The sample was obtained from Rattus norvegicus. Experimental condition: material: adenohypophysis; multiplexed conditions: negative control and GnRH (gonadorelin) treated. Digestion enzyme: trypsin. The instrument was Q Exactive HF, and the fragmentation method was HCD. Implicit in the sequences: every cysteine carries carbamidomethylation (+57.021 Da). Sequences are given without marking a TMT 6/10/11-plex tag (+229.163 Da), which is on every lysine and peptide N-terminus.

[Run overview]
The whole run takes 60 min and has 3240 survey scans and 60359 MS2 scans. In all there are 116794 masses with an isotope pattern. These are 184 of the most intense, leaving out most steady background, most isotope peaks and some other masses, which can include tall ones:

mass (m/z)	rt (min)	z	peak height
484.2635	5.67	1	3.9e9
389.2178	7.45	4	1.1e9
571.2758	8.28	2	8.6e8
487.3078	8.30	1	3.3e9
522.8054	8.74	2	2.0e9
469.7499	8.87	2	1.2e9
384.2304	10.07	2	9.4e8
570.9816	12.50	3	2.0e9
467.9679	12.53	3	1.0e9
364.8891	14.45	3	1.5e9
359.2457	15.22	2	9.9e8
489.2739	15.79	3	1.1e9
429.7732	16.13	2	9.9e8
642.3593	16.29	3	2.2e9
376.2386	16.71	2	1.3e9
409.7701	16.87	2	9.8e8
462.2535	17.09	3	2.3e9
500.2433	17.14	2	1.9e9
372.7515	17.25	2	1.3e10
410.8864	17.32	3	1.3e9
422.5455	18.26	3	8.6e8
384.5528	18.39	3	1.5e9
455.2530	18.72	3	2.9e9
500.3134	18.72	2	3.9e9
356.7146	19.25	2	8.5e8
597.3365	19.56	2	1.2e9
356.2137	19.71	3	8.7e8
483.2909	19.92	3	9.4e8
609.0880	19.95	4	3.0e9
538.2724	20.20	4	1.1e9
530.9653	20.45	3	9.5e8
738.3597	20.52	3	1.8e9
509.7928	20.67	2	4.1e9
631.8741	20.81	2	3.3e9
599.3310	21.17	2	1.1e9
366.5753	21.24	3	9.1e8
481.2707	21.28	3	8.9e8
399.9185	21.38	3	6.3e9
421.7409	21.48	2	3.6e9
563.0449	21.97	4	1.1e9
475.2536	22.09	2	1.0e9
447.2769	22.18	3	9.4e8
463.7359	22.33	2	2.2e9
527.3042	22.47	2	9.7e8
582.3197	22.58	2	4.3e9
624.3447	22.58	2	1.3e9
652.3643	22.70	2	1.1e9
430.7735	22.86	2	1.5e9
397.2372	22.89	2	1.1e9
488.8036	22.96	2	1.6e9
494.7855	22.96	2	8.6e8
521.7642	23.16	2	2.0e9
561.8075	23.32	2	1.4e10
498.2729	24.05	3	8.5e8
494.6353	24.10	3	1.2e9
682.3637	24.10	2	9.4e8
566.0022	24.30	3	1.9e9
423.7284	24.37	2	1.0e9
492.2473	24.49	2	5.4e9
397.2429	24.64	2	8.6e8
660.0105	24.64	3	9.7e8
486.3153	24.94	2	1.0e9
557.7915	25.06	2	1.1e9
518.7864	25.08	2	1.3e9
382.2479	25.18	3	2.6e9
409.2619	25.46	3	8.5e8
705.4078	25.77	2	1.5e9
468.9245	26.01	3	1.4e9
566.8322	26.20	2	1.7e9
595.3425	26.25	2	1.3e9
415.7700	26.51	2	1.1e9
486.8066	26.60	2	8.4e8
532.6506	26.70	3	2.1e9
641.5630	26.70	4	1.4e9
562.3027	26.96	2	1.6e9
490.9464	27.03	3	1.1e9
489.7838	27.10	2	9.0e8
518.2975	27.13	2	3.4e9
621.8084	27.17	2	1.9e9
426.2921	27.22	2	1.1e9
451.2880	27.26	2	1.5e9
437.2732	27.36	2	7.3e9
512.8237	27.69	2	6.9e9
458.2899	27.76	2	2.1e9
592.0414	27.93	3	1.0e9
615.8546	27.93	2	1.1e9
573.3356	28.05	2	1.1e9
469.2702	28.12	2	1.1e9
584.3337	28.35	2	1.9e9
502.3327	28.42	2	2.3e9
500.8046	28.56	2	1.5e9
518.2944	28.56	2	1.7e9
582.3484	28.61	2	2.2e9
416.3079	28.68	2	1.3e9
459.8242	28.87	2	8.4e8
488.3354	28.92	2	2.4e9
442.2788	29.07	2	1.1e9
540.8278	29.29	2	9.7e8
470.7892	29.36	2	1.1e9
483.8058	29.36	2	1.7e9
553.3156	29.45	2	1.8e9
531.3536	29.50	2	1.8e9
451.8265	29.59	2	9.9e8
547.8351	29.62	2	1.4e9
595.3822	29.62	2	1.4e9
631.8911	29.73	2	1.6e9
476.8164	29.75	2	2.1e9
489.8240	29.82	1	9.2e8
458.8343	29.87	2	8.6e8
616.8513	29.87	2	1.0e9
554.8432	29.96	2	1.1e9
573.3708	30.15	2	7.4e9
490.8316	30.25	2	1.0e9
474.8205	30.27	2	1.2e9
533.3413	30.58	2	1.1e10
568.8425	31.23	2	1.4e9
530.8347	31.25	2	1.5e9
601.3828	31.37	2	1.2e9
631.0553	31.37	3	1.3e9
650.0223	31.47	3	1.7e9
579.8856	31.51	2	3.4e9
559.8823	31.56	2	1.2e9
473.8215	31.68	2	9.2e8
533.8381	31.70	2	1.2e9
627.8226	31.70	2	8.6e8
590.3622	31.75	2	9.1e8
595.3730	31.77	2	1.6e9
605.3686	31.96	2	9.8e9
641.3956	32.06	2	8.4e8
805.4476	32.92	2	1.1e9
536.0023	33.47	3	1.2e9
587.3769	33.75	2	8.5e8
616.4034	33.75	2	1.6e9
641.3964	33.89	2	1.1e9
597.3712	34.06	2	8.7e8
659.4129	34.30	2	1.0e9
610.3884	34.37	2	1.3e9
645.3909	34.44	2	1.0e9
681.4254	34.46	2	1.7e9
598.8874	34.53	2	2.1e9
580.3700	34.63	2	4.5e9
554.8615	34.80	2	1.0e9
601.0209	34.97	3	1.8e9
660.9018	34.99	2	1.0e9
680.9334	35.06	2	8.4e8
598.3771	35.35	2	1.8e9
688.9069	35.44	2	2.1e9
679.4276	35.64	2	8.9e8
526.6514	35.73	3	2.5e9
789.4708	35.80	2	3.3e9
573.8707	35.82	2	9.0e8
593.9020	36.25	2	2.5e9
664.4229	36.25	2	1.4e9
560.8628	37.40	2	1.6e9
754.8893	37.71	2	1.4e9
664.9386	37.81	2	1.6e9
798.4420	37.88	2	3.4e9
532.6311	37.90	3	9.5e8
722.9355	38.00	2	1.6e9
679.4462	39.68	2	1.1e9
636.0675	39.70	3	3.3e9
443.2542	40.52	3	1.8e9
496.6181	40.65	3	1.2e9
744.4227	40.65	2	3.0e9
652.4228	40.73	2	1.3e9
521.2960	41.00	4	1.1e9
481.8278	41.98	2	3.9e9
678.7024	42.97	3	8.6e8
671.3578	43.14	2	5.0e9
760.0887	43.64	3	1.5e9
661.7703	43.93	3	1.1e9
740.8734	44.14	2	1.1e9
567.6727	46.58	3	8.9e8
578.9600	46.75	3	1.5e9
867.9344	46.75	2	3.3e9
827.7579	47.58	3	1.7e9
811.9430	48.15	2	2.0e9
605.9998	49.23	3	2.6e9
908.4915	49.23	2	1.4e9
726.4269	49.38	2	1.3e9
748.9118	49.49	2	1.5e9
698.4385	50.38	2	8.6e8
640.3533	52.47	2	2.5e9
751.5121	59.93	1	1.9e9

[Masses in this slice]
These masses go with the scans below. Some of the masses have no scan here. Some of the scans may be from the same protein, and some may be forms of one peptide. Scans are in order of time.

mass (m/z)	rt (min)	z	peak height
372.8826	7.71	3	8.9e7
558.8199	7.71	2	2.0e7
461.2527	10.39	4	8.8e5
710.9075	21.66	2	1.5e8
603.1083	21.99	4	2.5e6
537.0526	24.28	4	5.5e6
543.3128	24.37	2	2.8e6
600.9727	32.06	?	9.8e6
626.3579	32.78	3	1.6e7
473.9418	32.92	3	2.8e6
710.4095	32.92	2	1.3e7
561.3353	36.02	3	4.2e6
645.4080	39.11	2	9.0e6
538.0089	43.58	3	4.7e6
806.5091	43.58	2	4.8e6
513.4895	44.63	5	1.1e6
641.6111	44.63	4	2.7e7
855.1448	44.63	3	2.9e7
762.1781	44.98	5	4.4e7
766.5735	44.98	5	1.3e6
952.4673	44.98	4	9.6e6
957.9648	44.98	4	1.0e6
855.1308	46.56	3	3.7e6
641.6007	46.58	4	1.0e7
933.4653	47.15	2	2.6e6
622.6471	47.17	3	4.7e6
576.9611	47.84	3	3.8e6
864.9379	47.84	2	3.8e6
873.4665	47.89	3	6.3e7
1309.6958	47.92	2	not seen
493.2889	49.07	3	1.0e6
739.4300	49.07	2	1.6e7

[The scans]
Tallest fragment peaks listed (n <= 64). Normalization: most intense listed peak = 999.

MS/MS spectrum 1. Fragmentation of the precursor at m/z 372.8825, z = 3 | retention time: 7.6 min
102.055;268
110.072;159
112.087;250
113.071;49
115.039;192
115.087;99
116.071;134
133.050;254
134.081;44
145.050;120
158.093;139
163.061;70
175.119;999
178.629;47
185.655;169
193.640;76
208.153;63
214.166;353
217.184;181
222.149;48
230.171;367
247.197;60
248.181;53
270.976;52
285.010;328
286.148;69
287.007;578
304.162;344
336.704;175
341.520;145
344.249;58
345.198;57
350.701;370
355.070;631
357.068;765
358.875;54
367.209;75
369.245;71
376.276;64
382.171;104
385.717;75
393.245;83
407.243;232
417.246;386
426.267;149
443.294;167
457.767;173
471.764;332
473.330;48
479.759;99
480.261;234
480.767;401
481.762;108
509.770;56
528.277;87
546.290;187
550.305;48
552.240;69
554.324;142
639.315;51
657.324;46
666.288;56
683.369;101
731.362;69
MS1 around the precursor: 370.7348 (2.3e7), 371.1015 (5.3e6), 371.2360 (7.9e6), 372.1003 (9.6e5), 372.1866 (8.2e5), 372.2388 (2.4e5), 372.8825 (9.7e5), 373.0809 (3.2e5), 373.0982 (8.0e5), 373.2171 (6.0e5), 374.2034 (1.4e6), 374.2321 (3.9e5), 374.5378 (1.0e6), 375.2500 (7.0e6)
Rank 1: RGQELER 0.99
Fragment annotation:
m/z 175.119: y1
m/z 304.162: y2
m/z 417.246: y3
m/z 546.290: y4
m/z 731.362: y6
m/z 193.640: b1^2+
m/z 443.294: b2
m/z 222.149: b2^2+
m/z 350.701: b4^2+
m/z 407.243: b5^2+
m/z 471.764: b6^2+
m/z 158.093: y1-NH3
m/z 286.148: y2-H2O
m/z 528.277: y4-H2O
m/z 657.324: y5-NH3
m/z 426.267: b2-NH3
m/z 554.324: b3-NH3
m/z 683.369: b4-NH3
m/z 367.209: prec-NH3^3+
m/z 102.055: immonium E
m/z 112.087: immonium R-NH3
m/z 230.171: tag ion

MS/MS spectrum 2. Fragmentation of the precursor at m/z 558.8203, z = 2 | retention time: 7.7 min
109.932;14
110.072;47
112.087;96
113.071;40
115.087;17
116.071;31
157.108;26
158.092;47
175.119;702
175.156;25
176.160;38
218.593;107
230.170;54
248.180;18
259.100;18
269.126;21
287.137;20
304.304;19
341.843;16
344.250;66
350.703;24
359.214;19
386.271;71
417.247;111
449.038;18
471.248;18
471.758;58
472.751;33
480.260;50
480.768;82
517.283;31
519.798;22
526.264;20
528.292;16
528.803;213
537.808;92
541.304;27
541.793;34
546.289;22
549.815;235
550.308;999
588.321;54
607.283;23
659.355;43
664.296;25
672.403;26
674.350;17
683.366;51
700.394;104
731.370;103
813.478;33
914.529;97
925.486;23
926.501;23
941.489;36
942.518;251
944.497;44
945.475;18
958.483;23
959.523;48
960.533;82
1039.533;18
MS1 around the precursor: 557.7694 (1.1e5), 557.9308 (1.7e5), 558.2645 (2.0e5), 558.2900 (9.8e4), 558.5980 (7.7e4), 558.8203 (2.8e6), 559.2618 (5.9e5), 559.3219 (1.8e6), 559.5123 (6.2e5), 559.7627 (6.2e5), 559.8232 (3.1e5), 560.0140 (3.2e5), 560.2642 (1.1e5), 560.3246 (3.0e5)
The same neutral mass as scan 1, in a different charge state and at about the same time. Recurring here: that scan's b4^2+, b6^2+, y1, y3, y4 and y6.
Rank 1: RGQELER 0.98
Fragment annotation:
m/z 175.119: y1
m/z 417.247: y3
m/z 546.289: y4
m/z 674.350: y5
m/z 731.370: y6
m/z 386.271: b1
m/z 700.394: b4
m/z 350.703: b4^2+
m/z 813.478: b5
m/z 942.518: b6
m/z 471.758: b6^2+
m/z 157.108: y1-H2O
m/z 158.092: y1-NH3
m/z 287.137: y2-NH3
m/z 683.366: b4-NH3
m/z 925.486: b6-NH3
m/z 672.403: a4
m/z 914.529: a6
m/z 549.815: prec-H2O^2+
m/z 550.308: prec-NH3^2+
m/z 112.087: immonium R-NH3
m/z 230.170: tag ion

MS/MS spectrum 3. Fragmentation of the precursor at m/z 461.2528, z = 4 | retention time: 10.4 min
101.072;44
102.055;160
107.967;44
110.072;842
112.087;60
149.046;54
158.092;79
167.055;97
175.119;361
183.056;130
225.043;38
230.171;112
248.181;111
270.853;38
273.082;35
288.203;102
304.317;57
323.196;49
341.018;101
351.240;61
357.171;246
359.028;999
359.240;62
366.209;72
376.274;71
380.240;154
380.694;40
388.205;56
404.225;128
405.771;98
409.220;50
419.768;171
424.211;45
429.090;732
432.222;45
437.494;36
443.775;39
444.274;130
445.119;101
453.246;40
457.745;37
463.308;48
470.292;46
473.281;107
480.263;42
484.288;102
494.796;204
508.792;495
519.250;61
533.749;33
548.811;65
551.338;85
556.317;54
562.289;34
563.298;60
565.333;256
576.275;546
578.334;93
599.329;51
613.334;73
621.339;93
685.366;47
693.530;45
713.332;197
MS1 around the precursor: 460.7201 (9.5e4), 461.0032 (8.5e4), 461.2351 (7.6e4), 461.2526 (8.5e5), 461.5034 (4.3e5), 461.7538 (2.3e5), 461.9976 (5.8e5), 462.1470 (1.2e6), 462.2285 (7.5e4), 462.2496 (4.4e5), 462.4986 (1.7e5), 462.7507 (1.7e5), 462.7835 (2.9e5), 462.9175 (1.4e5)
Rank 1: KGDQELHGDQTR 0.99
Fragment annotation:
m/z 175.119: y1
m/z 404.225: y3
m/z 519.250: y4
m/z 576.275: y5
m/z 713.332: y6
m/z 357.171: y6^2+
m/z 380.240: b3^2+
m/z 444.274: b4^2+
m/z 508.792: b5^2+
m/z 565.333: b6^2+
m/z 480.263: b9^3+
m/z 158.092: y1-NH3
m/z 533.749: y9-NH3^2+
m/z 101.072: immonium Q
m/z 102.055: immonium E
m/z 110.072: immonium H
m/z 112.087: immonium R-NH3
m/z 230.171: tag ion

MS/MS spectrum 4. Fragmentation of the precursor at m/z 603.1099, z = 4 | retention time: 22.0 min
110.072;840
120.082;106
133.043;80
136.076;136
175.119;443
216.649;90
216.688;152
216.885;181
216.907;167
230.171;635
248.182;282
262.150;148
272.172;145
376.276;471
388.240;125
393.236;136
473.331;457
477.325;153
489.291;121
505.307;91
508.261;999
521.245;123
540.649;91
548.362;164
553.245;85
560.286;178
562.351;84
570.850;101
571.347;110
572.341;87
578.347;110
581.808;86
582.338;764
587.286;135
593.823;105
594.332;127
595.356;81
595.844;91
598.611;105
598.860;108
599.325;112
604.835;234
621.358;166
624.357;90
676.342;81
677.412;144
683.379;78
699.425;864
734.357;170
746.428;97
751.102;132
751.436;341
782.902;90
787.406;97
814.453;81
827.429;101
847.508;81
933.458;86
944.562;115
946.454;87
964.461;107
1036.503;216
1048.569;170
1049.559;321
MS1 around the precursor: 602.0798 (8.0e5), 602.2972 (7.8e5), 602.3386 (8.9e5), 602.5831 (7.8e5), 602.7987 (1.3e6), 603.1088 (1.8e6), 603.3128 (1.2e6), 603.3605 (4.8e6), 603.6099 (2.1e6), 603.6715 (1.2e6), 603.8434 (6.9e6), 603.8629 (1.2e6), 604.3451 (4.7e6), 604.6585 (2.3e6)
Rank 1: SRPAPSPGKEPGLEATK 0.90
Fragment annotation:
m/z 376.276: y1
m/z 477.325: y2
m/z 548.362: y3
m/z 677.412: y4
m/z 847.508: y6
m/z 944.562: y7
m/z 489.291: b10^3+
m/z 540.649: b12^3+
m/z 578.347: b13^3+
m/z 621.358: b14^3+
m/z 598.611: prec-H2O^4+
m/z 230.171: tag ion
m/z 598.860: prec-H2O^4+ isotope

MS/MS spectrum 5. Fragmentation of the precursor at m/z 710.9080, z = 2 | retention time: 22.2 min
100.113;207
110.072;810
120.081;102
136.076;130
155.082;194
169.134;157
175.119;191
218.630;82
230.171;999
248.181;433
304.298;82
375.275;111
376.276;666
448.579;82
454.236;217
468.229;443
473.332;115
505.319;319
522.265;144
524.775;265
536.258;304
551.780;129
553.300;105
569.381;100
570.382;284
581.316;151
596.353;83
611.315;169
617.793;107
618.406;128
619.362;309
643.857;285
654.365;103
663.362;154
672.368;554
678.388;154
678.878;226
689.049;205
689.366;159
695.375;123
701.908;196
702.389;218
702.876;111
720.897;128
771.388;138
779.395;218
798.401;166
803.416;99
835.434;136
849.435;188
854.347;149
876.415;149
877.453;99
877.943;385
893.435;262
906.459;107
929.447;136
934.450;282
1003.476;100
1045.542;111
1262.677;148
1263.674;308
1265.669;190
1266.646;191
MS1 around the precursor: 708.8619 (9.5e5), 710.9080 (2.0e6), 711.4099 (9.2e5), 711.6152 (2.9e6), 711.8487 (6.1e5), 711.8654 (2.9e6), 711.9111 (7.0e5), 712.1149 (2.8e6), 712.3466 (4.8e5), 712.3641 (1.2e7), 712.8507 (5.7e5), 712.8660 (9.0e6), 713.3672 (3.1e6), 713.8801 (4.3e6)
Rank 1: SAEQSALEK 0.35; else YCIHIEK 0.25; else SGTRDGLEK 0.05; else anything else 0.35
The fragments do not clearly separate these candidates.
Fragment annotation, assuming the first:
m/z 376.276: y1
m/z 505.319: y2
m/z 618.406: y3
m/z 803.416: b6
m/z 1045.542: b8
m/z 701.908: prec-H2O^2+
m/z 702.389: prec-NH3^2+
m/z 230.171: tag ion

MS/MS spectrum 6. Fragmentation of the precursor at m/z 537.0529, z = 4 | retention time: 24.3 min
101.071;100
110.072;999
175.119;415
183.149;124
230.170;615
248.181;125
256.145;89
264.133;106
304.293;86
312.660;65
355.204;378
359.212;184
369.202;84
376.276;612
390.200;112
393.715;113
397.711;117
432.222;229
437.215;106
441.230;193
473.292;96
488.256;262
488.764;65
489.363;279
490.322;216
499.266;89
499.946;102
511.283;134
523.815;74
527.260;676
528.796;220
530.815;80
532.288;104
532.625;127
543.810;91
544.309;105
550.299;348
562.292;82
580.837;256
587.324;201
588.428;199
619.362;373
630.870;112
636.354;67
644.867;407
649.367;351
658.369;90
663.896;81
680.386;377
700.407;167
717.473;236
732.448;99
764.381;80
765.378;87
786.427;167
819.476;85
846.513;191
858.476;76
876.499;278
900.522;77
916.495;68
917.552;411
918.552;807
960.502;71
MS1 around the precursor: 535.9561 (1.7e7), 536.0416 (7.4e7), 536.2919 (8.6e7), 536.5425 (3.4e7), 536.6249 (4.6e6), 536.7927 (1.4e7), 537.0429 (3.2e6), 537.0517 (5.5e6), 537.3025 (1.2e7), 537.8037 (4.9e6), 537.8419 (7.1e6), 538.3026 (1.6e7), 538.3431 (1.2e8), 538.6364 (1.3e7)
Rank 1: KQETTNQAHVLFDR 0.99
Fragment annotation:
m/z 175.119: y1
m/z 437.215: y3
m/z 550.299: y4
m/z 649.367: y5
m/z 786.427: y6
m/z 393.715: y6^2+
m/z 473.292: b4^2+
m/z 523.815: b5^2+
m/z 580.837: b6^2+
m/z 644.867: b7^2+
m/z 680.386: b8^2+
m/z 532.288: y4-H2O
m/z 636.354: b7-NH3^2+
m/z 101.071: immonium Q
m/z 110.072: immonium H
m/z 230.170: tag ion

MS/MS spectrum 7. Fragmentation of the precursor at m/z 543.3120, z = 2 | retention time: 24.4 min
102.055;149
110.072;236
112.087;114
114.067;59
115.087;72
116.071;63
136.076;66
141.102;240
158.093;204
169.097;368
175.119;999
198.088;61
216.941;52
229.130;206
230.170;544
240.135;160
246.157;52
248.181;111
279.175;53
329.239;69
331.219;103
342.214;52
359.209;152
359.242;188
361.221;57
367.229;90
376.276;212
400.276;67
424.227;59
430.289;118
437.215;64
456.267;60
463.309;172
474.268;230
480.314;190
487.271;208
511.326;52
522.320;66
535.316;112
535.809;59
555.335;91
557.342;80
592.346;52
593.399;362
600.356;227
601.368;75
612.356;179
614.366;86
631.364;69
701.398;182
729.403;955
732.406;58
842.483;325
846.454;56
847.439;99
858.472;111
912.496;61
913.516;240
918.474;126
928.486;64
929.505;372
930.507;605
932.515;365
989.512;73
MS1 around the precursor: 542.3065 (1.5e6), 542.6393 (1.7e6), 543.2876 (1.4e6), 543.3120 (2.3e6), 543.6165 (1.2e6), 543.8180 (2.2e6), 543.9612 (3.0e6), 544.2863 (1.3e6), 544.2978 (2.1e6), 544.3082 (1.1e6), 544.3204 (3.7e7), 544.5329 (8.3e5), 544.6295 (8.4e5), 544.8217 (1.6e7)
Rank 1: VAPDLGER 0.95
Fragment annotation:
m/z 175.119: y1
m/z 474.268: y4
m/z 329.239: b1
m/z 400.276: b2
m/z 612.356: b4
m/z 158.093: y1-NH3
m/z 102.055: immonium E
m/z 112.087: immonium R-NH3
m/z 230.170: tag ion

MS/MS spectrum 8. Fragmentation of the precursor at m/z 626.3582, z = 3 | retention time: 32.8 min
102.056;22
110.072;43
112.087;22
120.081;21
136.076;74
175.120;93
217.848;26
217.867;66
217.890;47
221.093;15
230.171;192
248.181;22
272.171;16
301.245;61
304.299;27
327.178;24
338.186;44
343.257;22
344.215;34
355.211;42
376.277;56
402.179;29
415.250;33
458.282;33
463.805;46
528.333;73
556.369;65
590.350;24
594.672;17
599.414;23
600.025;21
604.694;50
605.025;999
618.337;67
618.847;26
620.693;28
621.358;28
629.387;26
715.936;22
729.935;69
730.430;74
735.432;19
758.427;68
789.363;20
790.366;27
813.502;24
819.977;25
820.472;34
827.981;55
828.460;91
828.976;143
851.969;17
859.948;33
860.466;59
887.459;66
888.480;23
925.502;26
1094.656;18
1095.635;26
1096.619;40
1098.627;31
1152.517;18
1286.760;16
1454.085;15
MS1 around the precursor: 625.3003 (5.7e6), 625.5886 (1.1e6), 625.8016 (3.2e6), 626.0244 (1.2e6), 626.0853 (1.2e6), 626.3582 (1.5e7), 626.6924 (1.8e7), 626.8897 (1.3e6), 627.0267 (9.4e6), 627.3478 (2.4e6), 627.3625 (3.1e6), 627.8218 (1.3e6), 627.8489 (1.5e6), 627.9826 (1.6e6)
Rank 1: NALTEELTKPM[Oxidation]R 0.90
Fragment annotation:
m/z 175.120: y1
m/z 344.215: b1
m/z 415.250: b2
m/z 528.333: b3
m/z 629.387: b4
m/z 758.427: b5
m/z 887.459: b6
m/z 729.935: b9^2+
m/z 851.969: b11^2+
m/z 355.211: y3-CH4SO
m/z 402.179: y3-NH3
m/z 730.430: a5
m/z 605.025: prec-CH4SO^3+
m/z 620.693: prec-NH3^3+
m/z 102.056: immonium E
m/z 112.087: immonium R-NH3
m/z 230.171: tag ion

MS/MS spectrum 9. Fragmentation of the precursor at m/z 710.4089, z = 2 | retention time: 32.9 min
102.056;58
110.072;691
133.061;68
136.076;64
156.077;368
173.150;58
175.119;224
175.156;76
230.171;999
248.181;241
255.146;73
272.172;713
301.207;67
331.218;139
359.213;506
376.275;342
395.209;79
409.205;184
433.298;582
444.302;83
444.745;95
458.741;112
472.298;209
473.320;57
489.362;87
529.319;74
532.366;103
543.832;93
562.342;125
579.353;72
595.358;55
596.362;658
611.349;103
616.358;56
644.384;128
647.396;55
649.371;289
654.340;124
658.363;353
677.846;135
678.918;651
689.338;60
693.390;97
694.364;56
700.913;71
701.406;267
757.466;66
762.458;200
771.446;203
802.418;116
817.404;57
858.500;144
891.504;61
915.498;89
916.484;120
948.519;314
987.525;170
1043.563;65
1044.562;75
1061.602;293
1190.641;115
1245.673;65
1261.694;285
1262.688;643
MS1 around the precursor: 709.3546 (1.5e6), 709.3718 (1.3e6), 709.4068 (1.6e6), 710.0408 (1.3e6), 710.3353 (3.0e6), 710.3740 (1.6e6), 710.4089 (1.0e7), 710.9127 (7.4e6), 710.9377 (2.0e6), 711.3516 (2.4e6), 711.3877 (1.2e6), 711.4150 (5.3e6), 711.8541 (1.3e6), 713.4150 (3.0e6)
Rank 1: ELGELSEGK 0.99
Fragment annotation:
m/z 376.275: y1
m/z 433.298: y2
m/z 562.342: y3
m/z 649.371: y4
m/z 762.458: y5
m/z 891.504: y6
m/z 948.519: y7
m/z 1061.602: y8
m/z 359.213: b1
m/z 472.298: b2
m/z 529.319: b3
m/z 658.363: b4
m/z 771.446: b5
m/z 987.525: b7
m/z 331.218: a1
m/z 444.302: a2
m/z 701.406: prec-H2O^2+
m/z 102.056: immonium E
m/z 230.171: tag ion

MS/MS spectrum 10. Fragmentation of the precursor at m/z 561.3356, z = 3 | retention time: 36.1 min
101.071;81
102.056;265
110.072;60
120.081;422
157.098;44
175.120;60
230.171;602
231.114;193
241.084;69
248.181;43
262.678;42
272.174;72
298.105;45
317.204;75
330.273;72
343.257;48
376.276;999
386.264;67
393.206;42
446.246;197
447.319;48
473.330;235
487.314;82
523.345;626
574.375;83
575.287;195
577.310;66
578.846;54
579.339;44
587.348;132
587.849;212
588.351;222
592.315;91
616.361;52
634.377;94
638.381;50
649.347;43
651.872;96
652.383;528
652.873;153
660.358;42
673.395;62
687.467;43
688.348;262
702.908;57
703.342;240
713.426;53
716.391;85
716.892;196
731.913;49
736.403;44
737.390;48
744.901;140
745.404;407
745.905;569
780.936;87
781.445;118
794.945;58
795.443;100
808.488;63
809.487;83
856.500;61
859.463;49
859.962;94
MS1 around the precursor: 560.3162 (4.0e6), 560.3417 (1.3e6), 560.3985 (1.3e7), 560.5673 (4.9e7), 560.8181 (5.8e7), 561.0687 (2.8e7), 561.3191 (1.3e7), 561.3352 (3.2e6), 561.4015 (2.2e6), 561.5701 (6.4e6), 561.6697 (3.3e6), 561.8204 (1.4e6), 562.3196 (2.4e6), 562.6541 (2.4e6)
Rank 1: SAGDQPPLLTPK 0.99
Fragment annotation:
m/z 376.276: y1
m/z 473.330: y2
m/z 574.375: y3
m/z 687.467: y4
m/z 317.204: b1
m/z 688.348: b5
m/z 101.071: immonium Q
m/z 230.171: tag ion

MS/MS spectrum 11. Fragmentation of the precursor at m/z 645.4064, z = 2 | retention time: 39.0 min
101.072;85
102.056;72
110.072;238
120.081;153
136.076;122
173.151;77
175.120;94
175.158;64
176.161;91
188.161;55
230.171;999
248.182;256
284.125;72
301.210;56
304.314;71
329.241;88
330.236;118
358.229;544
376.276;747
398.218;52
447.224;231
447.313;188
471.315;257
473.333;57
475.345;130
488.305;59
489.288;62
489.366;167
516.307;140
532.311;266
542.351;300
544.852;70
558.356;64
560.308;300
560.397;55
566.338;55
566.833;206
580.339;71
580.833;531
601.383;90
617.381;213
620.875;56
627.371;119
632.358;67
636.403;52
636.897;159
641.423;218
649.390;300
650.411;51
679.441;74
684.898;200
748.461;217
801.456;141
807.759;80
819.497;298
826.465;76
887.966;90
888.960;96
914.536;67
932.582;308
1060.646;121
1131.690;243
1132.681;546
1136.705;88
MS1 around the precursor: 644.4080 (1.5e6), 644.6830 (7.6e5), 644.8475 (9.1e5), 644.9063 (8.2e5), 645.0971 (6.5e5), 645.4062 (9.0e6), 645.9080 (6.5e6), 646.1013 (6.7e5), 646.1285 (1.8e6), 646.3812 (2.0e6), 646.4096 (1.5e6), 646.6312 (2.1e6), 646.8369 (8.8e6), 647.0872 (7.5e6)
Rank 1: QLAVCLK 0.99
Fragment annotation:
m/z 376.276: y1
m/z 489.366: y2
m/z 649.390: y3
m/z 748.461: y4
m/z 819.497: y5
m/z 932.582: y6
m/z 358.229: b1
m/z 471.315: b2
m/z 542.351: b3
m/z 641.423: b4
m/z 801.456: b5
m/z 914.536: b6
m/z 632.358: y3-NH3
m/z 330.236: a1
m/z 636.403: prec-H2O^2+
m/z 636.897: prec-NH3^2+
m/z 101.072: immonium Q
m/z 230.171: tag ion

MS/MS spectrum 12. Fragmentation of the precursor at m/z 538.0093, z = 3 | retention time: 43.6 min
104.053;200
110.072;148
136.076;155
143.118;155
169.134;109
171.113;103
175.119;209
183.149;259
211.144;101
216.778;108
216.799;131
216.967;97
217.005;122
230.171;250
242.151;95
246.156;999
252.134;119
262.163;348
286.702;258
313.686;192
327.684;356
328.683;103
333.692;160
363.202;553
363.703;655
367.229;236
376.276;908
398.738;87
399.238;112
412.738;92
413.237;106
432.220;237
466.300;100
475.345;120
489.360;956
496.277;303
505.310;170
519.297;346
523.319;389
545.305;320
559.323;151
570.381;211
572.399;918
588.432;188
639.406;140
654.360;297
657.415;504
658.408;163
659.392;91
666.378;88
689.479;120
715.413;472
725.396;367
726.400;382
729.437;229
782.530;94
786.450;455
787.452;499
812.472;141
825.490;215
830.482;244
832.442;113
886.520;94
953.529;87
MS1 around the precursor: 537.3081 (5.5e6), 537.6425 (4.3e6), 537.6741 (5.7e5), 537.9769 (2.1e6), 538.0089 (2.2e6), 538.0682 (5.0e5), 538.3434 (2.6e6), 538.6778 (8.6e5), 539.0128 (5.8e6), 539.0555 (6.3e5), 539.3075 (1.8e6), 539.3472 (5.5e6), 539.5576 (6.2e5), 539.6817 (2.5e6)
Rank 1: TSTPLTPLPVK 0.99
Fragment annotation:
m/z 376.276: y1
m/z 475.345: y2
m/z 572.399: y3
m/z 286.702: y3^2+
m/z 782.530: y5
m/z 519.297: b3
m/z 729.437: b5
m/z 830.482: b6
m/z 812.472: b6-H2O
m/z 230.171: tag ion
Another precursor seems to contribute: HVGMAVAGLLADAR/3 at m/z 537.31, with y1 175.119, y2 246.156, y4 432.220, b2 466.300, b3 523.319, y5 545.305, b4 654.360, y7 715.413, b5 725.396, y8 786.450

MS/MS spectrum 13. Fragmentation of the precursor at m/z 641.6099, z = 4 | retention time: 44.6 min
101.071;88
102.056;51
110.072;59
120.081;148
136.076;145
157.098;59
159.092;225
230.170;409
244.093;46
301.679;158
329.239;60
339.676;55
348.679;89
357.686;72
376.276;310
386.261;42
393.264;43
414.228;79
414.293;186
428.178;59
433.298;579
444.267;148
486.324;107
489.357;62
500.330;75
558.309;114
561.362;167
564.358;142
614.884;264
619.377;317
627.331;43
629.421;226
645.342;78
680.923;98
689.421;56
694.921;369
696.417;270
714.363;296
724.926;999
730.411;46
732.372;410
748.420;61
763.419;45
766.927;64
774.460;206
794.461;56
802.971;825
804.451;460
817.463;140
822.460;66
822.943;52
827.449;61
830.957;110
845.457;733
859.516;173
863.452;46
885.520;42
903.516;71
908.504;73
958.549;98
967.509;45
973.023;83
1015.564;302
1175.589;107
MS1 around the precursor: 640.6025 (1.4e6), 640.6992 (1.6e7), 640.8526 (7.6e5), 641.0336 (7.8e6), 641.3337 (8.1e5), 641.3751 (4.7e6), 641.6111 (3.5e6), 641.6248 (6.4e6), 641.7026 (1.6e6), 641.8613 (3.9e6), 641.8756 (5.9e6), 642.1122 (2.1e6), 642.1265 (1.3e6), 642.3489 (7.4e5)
Rank 1: ALFQDVQKPSQDEWGK 0.99
Fragment annotation:
m/z 376.276: y1
m/z 433.298: y2
m/z 619.377: y3
m/z 748.420: y4
m/z 863.452: y5
m/z 1175.589: y8
m/z 766.927: y9^2+
m/z 830.957: y10^2+
m/z 414.293: b2
m/z 561.362: b3
m/z 689.421: b4
m/z 804.451: b5
m/z 903.516: b6
m/z 694.921: b8^2+
m/z 908.504: b12^2+
m/z 973.023: b13^2+
m/z 301.679: y3-NH3^2+
m/z 730.411: y4-H2O
m/z 428.178: int(PSQD)
m/z 101.071: immonium Q
m/z 102.056: immonium E
m/z 120.081: immonium F
m/z 159.092: immonium W
m/z 230.170: tag ion

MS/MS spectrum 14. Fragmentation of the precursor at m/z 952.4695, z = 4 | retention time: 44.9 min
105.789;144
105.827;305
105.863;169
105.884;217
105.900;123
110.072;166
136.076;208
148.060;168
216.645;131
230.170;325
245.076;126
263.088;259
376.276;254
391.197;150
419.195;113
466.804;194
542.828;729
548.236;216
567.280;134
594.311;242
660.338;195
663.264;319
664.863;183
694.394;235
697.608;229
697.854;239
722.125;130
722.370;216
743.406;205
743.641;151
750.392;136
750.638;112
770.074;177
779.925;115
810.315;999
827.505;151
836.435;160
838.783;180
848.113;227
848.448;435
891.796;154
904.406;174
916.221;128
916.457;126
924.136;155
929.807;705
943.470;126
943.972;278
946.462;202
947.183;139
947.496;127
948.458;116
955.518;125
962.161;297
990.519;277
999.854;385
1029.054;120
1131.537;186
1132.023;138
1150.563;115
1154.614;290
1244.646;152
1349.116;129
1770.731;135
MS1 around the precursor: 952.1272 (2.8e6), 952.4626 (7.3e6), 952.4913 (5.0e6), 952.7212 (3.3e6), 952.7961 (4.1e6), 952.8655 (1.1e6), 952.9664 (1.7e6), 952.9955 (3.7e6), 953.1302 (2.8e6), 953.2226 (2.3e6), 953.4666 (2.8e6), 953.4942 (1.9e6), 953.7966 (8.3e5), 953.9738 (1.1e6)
Rank 1: TKPFPWGDGNHTLFHNPHMNPLPTGYEDE 0.99
Fragment annotation:
m/z 148.060: y1
m/z 263.088: y2
m/z 810.315: y7
m/z 466.804: b4^2+
m/z 694.394: b8^2+
m/z 779.925: b10^2+
m/z 848.448: b11^2+
m/z 955.518: b13^2+
m/z 1029.054: b14^2+
m/z 1154.614: b16^2+
m/z 770.074: b16^3+
m/z 848.113: b18^3+
m/z 891.796: b19^3+
m/z 929.807: b20^3+
m/z 962.161: b21^3+
m/z 999.854: b22^3+
m/z 245.076: y2-H2O
m/z 419.195: int(PTGY)
m/z 548.236: int(PTGYE)
m/z 663.264: int(PTGYED)
m/z 110.072: immonium H
m/z 136.076: immonium Y
m/z 230.170: tag ion
Another precursor seems to contribute: DVTDEDLNSYFK/2 at m/z 952.49, with y1 376.276, b4 660.338, b6 904.406, b8 1131.537, y8 1244.646

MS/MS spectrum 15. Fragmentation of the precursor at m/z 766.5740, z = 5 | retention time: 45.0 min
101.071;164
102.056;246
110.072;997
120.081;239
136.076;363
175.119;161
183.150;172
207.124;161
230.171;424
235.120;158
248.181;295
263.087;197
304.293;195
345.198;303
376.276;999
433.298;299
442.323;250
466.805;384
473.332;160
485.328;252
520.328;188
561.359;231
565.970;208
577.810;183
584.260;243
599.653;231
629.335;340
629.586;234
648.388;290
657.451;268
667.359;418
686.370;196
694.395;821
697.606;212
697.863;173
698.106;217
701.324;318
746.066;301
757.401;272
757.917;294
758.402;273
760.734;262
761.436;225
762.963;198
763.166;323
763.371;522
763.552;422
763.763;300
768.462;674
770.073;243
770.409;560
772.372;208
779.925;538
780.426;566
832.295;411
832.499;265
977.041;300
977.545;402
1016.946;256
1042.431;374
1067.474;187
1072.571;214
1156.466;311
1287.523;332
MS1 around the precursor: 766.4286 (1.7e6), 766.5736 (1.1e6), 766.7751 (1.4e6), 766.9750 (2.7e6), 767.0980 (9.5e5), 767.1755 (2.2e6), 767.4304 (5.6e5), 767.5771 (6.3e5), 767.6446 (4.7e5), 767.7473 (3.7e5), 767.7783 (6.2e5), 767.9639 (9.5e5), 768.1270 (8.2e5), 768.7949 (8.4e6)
Rank 1: TKPFPWGDGNHTLFHNPHMNPLPTGYEDE + a sodium ion in place of a proton (+21.982 Da) (site open) 0.40; else anything else 0.60
Fragment annotation:
m/z 263.087: y2
m/z 832.295: y7
m/z 1042.431: y9
m/z 1156.466: y10
m/z 1287.523: y11
m/z 1016.946: y17^2+
m/z 1067.474: y18^2+
m/z 466.805: b4^2+
m/z 694.395: b8^2+
m/z 779.925: b10^2+
m/z 565.970: b11^3+
m/z 599.653: b12^3+
m/z 686.370: b14^3+
m/z 770.073: b16^3+
m/z 762.963: prec-H2O^5+
m/z 763.166: prec-NH3^5+
m/z 102.056: immonium E
m/z 110.072: immonium H
m/z 120.081: immonium F
m/z 136.076: immonium Y
m/z 230.171: tag ion
m/z 763.371: prec-NH3^5+ isotope
m/z 770.409: b16^3+ isotope
m/z 780.426: b10^2+ isotope

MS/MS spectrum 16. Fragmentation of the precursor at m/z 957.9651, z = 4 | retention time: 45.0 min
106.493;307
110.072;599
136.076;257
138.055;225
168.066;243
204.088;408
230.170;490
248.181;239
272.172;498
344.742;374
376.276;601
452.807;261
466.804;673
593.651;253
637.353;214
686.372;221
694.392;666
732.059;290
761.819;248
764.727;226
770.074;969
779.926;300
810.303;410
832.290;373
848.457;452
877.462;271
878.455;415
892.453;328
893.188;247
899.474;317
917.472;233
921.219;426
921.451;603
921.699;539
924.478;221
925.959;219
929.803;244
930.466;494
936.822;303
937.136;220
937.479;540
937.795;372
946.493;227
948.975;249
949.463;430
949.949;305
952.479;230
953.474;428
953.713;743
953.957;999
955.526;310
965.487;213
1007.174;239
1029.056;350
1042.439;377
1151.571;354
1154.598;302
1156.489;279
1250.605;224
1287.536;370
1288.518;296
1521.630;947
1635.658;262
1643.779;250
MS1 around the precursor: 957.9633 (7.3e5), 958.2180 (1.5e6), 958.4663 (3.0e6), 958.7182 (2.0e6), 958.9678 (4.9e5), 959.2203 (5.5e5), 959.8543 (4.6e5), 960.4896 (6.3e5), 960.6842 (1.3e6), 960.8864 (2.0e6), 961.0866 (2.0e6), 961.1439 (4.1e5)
Rank 1: TKPFPWGDGNHTLFHNPHMNPLPTGYEDE + a sodium ion in place of a proton (+21.982 Da) (site open) 0.40; else anything else 0.60
Fragment annotation:
m/z 832.290: y7
m/z 1042.439: y9
m/z 1156.489: y10
m/z 1287.536: y11
m/z 1521.630: y13
m/z 1635.658: y14
m/z 344.742: b2^2+
m/z 466.804: b4^2+
m/z 694.392: b8^2+
m/z 779.926: b10^2+
m/z 848.457: b11^2+
m/z 955.526: b13^2+
m/z 637.353: b13^3+
m/z 1029.056: b14^2+
m/z 686.372: b14^3+
m/z 732.059: b15^3+
m/z 1154.598: b16^2+
m/z 770.074: b16^3+
m/z 929.803: b20^3+
m/z 953.474: prec-H2O^4+
m/z 953.713: prec-NH3^4+
m/z 110.072: immonium H
m/z 136.076: immonium Y
m/z 230.170: tag ion
m/z 953.957: prec-NH3^4+ isotope

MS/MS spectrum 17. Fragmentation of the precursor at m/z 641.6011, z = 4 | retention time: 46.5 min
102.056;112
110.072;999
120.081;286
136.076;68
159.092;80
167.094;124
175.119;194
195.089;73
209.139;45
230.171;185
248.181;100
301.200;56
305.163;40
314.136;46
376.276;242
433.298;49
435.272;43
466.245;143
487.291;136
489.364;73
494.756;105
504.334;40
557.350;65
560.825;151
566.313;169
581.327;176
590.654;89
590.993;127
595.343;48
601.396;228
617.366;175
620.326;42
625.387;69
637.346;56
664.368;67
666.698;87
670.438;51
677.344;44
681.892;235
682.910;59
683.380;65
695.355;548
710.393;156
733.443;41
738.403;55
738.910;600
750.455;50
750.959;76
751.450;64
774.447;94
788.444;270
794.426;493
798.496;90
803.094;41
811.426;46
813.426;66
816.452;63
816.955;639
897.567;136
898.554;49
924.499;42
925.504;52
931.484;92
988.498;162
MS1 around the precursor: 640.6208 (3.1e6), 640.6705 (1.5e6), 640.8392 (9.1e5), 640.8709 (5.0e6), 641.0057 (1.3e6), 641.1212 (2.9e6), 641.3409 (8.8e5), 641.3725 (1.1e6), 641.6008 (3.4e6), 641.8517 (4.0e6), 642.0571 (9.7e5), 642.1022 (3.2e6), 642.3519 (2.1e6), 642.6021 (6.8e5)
Rank 1: EKQEFLEGGVGHVEMLFR 0.99
Fragment annotation:
m/z 175.119: y1
m/z 435.272: y3
m/z 566.313: y4
m/z 695.355: y5
m/z 794.426: y6
m/z 931.484: y7
m/z 466.245: y7^2+
m/z 988.498: y8
m/z 494.756: y8^2+
m/z 487.291: b4^2+
m/z 560.825: b5^2+
m/z 617.366: b6^2+
m/z 681.892: b7^2+
m/z 710.393: b8^2+
m/z 738.910: b9^2+
m/z 788.444: b10^2+
m/z 816.955: b11^2+
m/z 590.654: b12^3+
m/z 666.698: b14^3+
m/z 305.163: y2-NH3
m/z 677.344: y5-H2O
m/z 637.346: prec-NH3^4+
m/z 167.094: int(GH-CO)
m/z 195.089: int(GH)
m/z 102.056: immonium E
m/z 110.072: immonium H
m/z 120.081: immonium F
m/z 230.171: tag ion
m/z 590.993: b12^3+ isotope

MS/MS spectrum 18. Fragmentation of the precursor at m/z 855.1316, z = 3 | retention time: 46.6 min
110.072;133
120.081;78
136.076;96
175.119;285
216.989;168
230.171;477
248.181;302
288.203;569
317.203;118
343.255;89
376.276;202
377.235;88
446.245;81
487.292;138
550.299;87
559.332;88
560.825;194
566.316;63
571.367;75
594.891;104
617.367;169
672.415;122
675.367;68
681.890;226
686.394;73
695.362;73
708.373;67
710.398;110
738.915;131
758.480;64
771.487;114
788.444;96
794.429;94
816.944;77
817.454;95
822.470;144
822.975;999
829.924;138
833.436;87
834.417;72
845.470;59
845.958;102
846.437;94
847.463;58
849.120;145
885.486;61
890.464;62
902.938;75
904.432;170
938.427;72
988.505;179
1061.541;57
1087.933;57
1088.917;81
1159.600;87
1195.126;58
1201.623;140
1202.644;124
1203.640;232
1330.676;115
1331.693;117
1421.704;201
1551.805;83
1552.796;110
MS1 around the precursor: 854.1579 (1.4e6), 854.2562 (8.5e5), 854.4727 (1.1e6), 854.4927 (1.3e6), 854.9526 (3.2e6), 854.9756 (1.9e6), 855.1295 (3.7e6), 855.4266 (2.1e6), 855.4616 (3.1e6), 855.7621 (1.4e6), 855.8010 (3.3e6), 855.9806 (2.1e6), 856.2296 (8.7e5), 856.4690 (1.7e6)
The same neutral mass as scan 17, at another charge and at about the same time. Shared peaks include scan 17's b9^2+, b10^2+, b11^2+, y1, y4, y5, y6 and y8.
Rank 1: EKQEFLEGGVGHVEMLFR 0.99
Fragment annotation:
m/z 175.119: y1
m/z 566.316: y4
m/z 695.362: y5
m/z 794.429: y6
m/z 988.505: y8
m/z 1201.623: y11
m/z 1330.676: y12
m/z 487.292: b4^2+
m/z 560.825: b5^2+
m/z 617.367: b6^2+
m/z 681.890: b7^2+
m/z 710.398: b8^2+
m/z 738.915: b9^2+
m/z 788.444: b10^2+
m/z 816.944: b11^2+
m/z 885.486: b12^2+
m/z 1195.126: b17^2+
m/z 849.120: prec-H2O^3+
m/z 110.072: immonium H
m/z 120.081: immonium F
m/z 230.171: tag ion

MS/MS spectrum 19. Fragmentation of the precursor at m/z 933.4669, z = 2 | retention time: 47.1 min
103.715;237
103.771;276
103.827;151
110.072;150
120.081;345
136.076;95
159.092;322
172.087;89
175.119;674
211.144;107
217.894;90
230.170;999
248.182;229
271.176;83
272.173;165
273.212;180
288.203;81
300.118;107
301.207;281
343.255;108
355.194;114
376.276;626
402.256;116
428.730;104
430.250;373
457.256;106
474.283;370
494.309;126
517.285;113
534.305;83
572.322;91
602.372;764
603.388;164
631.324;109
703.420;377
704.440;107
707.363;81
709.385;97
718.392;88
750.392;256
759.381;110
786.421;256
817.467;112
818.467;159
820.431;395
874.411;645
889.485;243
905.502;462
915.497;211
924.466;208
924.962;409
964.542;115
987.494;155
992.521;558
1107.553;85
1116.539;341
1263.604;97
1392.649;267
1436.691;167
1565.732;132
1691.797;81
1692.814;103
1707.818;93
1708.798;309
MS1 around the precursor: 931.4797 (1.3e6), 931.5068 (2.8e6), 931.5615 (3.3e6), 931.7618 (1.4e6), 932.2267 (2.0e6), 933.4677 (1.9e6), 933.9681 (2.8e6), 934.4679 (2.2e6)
Rank 1: AESNQDLEFEWLR 0.99
Fragment annotation:
m/z 175.119: y1
m/z 288.203: y2
m/z 474.283: y3
m/z 750.392: y5
m/z 992.521: y7
m/z 1107.553: y8
m/z 1436.691: y11
m/z 1565.732: y12
m/z 301.207: b1
m/z 430.250: b2
m/z 517.285: b3
m/z 631.324: b4
m/z 759.381: b5
m/z 874.411: b6
m/z 987.494: b7
m/z 1116.539: b8
m/z 1263.604: b9
m/z 1392.649: b10
m/z 1691.797: b12
m/z 271.176: y2-NH3
m/z 457.256: y3-NH3
m/z 273.212: a1
m/z 402.256: a2
m/z 924.466: prec-H2O^2+
m/z 924.962: prec-NH3^2+
m/z 120.081: immonium F
m/z 159.092: immonium W
m/z 230.170: tag ion
m/z 1692.814: b12 isotope

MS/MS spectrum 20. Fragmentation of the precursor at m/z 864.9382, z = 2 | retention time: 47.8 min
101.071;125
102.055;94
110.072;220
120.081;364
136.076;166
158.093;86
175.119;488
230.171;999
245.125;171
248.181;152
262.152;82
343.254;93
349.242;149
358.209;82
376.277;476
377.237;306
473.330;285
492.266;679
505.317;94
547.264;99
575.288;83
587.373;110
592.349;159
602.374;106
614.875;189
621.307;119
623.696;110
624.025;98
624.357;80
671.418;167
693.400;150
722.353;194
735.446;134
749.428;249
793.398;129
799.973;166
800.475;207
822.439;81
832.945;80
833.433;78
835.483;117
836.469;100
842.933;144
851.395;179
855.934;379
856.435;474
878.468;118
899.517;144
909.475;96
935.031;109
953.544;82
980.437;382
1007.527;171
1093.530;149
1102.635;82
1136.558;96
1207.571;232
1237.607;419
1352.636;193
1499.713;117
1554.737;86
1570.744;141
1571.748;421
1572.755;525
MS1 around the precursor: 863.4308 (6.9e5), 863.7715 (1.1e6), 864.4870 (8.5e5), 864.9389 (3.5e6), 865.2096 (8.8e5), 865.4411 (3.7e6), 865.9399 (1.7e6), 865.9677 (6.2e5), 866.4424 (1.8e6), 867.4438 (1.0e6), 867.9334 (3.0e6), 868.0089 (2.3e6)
Rank 1: FDTEEELNFLSR 0.99
Fragment annotation:
m/z 175.119: y1
m/z 262.152: y2
m/z 749.428: y6
m/z 878.468: y7
m/z 1007.527: y8
m/z 1136.558: y9
m/z 1237.607: y10
m/z 1352.636: y11
m/z 377.237: b1
m/z 492.266: b2
m/z 722.353: b4
m/z 851.395: b5
m/z 980.437: b6
m/z 1093.530: b7
m/z 1207.571: b8
m/z 1554.737: b11
m/z 158.093: y1-NH3
m/z 245.125: y2-NH3
m/z 358.209: y3-NH3
m/z 349.242: a1
m/z 855.934: prec-H2O^2+
m/z 856.435: prec-NH3^2+
m/z 102.055: immonium E
m/z 120.081: immonium F
m/z 230.171: tag ion

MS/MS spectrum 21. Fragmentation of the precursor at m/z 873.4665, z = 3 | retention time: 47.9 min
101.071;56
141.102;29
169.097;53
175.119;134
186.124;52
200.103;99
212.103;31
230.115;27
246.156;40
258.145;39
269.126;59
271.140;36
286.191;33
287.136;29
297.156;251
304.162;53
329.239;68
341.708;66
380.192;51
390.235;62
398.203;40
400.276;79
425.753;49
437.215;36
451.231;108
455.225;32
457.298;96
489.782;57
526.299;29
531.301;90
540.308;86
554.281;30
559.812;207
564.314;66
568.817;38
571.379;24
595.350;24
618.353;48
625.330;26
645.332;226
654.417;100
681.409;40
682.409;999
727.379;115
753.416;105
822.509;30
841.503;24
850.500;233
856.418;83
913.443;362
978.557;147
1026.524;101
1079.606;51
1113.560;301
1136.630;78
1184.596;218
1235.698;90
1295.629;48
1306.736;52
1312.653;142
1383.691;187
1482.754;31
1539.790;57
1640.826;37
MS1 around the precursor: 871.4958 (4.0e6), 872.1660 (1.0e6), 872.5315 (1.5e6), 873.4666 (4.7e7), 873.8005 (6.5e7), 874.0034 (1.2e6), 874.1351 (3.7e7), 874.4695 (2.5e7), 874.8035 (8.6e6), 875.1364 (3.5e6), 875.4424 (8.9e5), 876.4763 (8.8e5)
Rank 1: VAGPQPAQTGVAQASLGEYLFER 0.99
Fragment annotation:
m/z 175.119: y1
m/z 304.162: y2
m/z 451.231: y3
m/z 564.314: y4
m/z 727.379: y5
m/z 856.418: y6
m/z 913.443: y7
m/z 1026.524: y8
m/z 1113.560: y9
m/z 1184.596: y10
m/z 1312.653: y11
m/z 1383.691: y12
m/z 1482.754: y13
m/z 1539.790: y14
m/z 1640.826: y15
m/z 329.239: b1
m/z 400.276: b2
m/z 457.298: b3
m/z 682.409: b5
m/z 850.500: b7
m/z 978.557: b8
m/z 1079.606: b9
m/z 1136.630: b10
m/z 1235.698: b11
m/z 1306.736: b12
m/z 287.136: y2-NH3
m/z 1295.629: y11-NH3
m/z 654.417: a5
m/z 822.509: a7
m/z 141.102: int(PA-CO)
m/z 169.097: int(PA)
m/z 200.103: int(AQ)
m/z 212.103: int(QT-H2O)
m/z 230.115: int(QT)
m/z 258.145: int(TGV)
m/z 271.140: int(AQA)
m/z 297.156: int(QPA)
m/z 380.192: int(GPQP)
m/z 398.203: int(PAQT)
m/z 455.225: int(PAQTG)
m/z 101.071: immonium Q

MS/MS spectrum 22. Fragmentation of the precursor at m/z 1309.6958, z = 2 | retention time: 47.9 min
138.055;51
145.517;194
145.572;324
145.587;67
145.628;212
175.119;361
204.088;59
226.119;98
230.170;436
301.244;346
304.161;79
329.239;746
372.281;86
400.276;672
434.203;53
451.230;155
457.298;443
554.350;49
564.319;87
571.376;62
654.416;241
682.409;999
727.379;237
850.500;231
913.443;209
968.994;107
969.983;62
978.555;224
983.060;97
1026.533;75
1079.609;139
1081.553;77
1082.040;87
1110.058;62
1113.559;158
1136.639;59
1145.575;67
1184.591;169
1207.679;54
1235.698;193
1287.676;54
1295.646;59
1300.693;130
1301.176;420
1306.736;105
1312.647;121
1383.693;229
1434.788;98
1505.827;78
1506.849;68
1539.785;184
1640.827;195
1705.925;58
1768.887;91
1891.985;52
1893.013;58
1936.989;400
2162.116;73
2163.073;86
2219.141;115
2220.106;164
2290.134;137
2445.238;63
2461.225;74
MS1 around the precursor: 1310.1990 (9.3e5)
The same neutral mass as scan 21, in a different charge state and at about the same time. The peaks in common include that scan's y7, y8, y9, y10, y11, y12, y14 and y15.
Rank 1: VAGPQPAQTGVAQASLGEYLFER 0.99
Fragment annotation:
m/z 175.119: y1
m/z 304.161: y2
m/z 451.230: y3
m/z 564.319: y4
m/z 727.379: y5
m/z 913.443: y7
m/z 1026.533: y8
m/z 1113.559: y9
m/z 1184.591: y10
m/z 1312.647: y11
m/z 1383.693: y12
m/z 1539.785: y14
m/z 1640.827: y15
m/z 1768.887: y16
m/z 1936.989: y18
m/z 968.994: y18^2+
m/z 1081.553: y20^2+
m/z 1110.058: y21^2+
m/z 2290.134: y22
m/z 1145.575: y22^2+
m/z 329.239: b1
m/z 400.276: b2
m/z 457.298: b3
m/z 554.350: b4
m/z 682.409: b5
m/z 850.500: b7
m/z 978.555: b8
m/z 1079.609: b9
m/z 1136.639: b10
m/z 1235.698: b11
m/z 1306.736: b12
m/z 1434.788: b13
m/z 1505.827: b14
m/z 1705.925: b16
m/z 434.203: y3-NH3
m/z 301.244: a1
m/z 372.281: a2
m/z 654.416: a5
m/z 1300.693: prec-H2O^2+
m/z 1301.176: prec-NH3^2+
m/z 226.119: int(PQ)
m/z 230.170: tag ion

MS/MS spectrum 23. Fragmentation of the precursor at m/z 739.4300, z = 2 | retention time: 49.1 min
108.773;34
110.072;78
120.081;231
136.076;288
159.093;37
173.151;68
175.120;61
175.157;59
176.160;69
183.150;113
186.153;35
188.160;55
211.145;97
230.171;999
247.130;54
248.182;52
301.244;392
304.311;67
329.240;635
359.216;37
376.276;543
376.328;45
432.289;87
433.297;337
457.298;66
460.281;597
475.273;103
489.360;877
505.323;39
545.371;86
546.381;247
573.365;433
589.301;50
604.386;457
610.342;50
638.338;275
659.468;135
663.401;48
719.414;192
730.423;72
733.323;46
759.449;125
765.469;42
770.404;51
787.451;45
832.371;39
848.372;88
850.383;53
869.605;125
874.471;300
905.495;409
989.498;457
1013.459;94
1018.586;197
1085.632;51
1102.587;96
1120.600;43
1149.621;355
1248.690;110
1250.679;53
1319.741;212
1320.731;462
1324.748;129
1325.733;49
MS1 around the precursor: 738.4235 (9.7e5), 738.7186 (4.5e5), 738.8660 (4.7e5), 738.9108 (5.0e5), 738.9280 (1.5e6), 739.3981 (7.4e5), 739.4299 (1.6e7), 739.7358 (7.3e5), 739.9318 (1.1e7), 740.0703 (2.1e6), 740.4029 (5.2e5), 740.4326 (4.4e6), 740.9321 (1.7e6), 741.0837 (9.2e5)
Rank 1: VMIWDDLK 0.99
Fragment annotation:
m/z 376.276: y1
m/z 489.360: y2
m/z 604.386: y3
m/z 719.414: y4
m/z 905.495: y5
m/z 1018.586: y6
m/z 1149.621: y7
m/z 329.240: b1
m/z 460.281: b2
m/z 573.365: b3
m/z 759.449: b4
m/z 874.471: b5
m/z 989.498: b6
m/z 1102.587: b7
m/z 301.244: a1
m/z 432.289: a2
m/z 545.371: a3
m/z 730.423: prec-H2O^2+
m/z 159.093: immonium W
m/z 230.171: tag ion

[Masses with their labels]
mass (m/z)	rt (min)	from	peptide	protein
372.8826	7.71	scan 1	RGQELER	Dhrs7
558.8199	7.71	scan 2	RGQELER	Dhrs7
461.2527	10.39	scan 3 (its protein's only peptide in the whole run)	KGDQELHGDQTR	Cadm3 (rests on one peptide)
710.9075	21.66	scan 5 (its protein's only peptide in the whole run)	SAEQSALEK (only a guess)	C4bpb, if the peptide is right (rests on one peptide)
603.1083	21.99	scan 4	SRPAPSPGKEPGLEATK	Mical3
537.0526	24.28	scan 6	KQETTNQAHVLFDR	Mical3
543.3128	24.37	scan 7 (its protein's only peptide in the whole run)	VAPDLGER	Kctd1 (rests on one peptide)
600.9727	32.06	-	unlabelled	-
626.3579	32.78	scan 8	NALTEELTKPM[Oxidation]R	Dhrs7
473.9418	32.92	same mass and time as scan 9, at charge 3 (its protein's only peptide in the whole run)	ELGELSEGK	Ptgr3 (rests on one peptide)
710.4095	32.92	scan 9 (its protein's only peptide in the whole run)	ELGELSEGK	Ptgr3 (rests on one peptide)
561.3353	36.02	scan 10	SAGDQPPLLTPK	Mical3
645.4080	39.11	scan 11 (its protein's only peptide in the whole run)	QLAVCLK	C1galt1c1 (rests on one peptide)
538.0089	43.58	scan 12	TSTPLTPLPVK	Mical3
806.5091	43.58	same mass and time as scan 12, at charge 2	TSTPLTPLPVK	Mical3
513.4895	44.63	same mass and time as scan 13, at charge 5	ALFQDVQKPSQDEWGK	Ftl1 (or a close relative)
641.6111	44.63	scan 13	ALFQDVQKPSQDEWGK	Ftl1 (or a close relative)
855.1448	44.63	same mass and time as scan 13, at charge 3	ALFQDVQKPSQDEWGK	Ftl1 (or a close relative)
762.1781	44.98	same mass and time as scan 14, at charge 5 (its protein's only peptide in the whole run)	TKPFPWGDGNHTLFHNPHMNPLPTGYEDE	Cox6a1 (rests on one peptide)
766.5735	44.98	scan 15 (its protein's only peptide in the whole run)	TKPFPWGDGNHTLFHNPHMNPLPTGYEDE with a sodium ion in place of a proton (+21.982 Da); the site is not settled (only a guess)	Cox6a1, if the peptide is right (rests on one peptide)
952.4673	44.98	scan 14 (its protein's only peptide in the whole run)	TKPFPWGDGNHTLFHNPHMNPLPTGYEDE	Cox6a1 (rests on one peptide)
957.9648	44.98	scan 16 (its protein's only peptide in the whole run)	TKPFPWGDGNHTLFHNPHMNPLPTGYEDE and a sodium ion in place of a proton (+21.982 Da), position not fixed by the fragments (only a guess)	Cox6a1, if the peptide is right (rests on one peptide)
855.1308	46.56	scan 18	EKQEFLEGGVGHVEMLFR	Wdr45b
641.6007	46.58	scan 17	EKQEFLEGGVGHVEMLFR	Wdr45b
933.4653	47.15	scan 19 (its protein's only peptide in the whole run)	AESNQDLEFEWLR	Mcam (rests on one peptide)
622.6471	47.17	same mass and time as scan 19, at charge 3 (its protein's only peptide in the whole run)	AESNQDLEFEWLR	Mcam (rests on one peptide)
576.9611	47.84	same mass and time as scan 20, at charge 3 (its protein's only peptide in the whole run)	FDTEEELNFLSR	Clec2d11 (rests on one peptide)
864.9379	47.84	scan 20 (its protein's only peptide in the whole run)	FDTEEELNFLSR	Clec2d11 (rests on one peptide)
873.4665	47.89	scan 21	VAGPQPAQTGVAQASLGEYLFER	Ftl1 (or a close relative)
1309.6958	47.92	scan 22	VAGPQPAQTGVAQASLGEYLFER	Ftl1 (or a close relative)
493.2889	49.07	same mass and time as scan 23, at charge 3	VMIWDDLK	Wdr45b
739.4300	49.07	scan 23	VMIWDDLK	Wdr45b

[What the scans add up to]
- Scans 1, 2 and 8: 2 peptides of Dehydrogenase/reductase 7 (Dhrs7, D4A0T8). These scans cover residues 83-89 and 244-255 of its 338 residues.
- Scans 4, 6, 10 and 12: 4 peptides of F-actin monooxygenase (Mical3, A0A8I6A4K7). These scans cover residues 5-18, 1493-1503, 1598-1609 and 1832-1848 of its 2200 residues.
- Scans 13, 21 and 22: 2 peptides of Ferritin light chain 1 (Ftl1, P02793). These scans cover residues 77-92 and 155-177 of its 183 residues. Each could also come from a close relative.
- Scans 17, 18 and 23: 2 peptides of WD repeat domain phosphoinositide-interacting protein 3 (Wdr45b, Q2MCP5). These scans cover residues 45-62 and 82-89 of its 344 residues.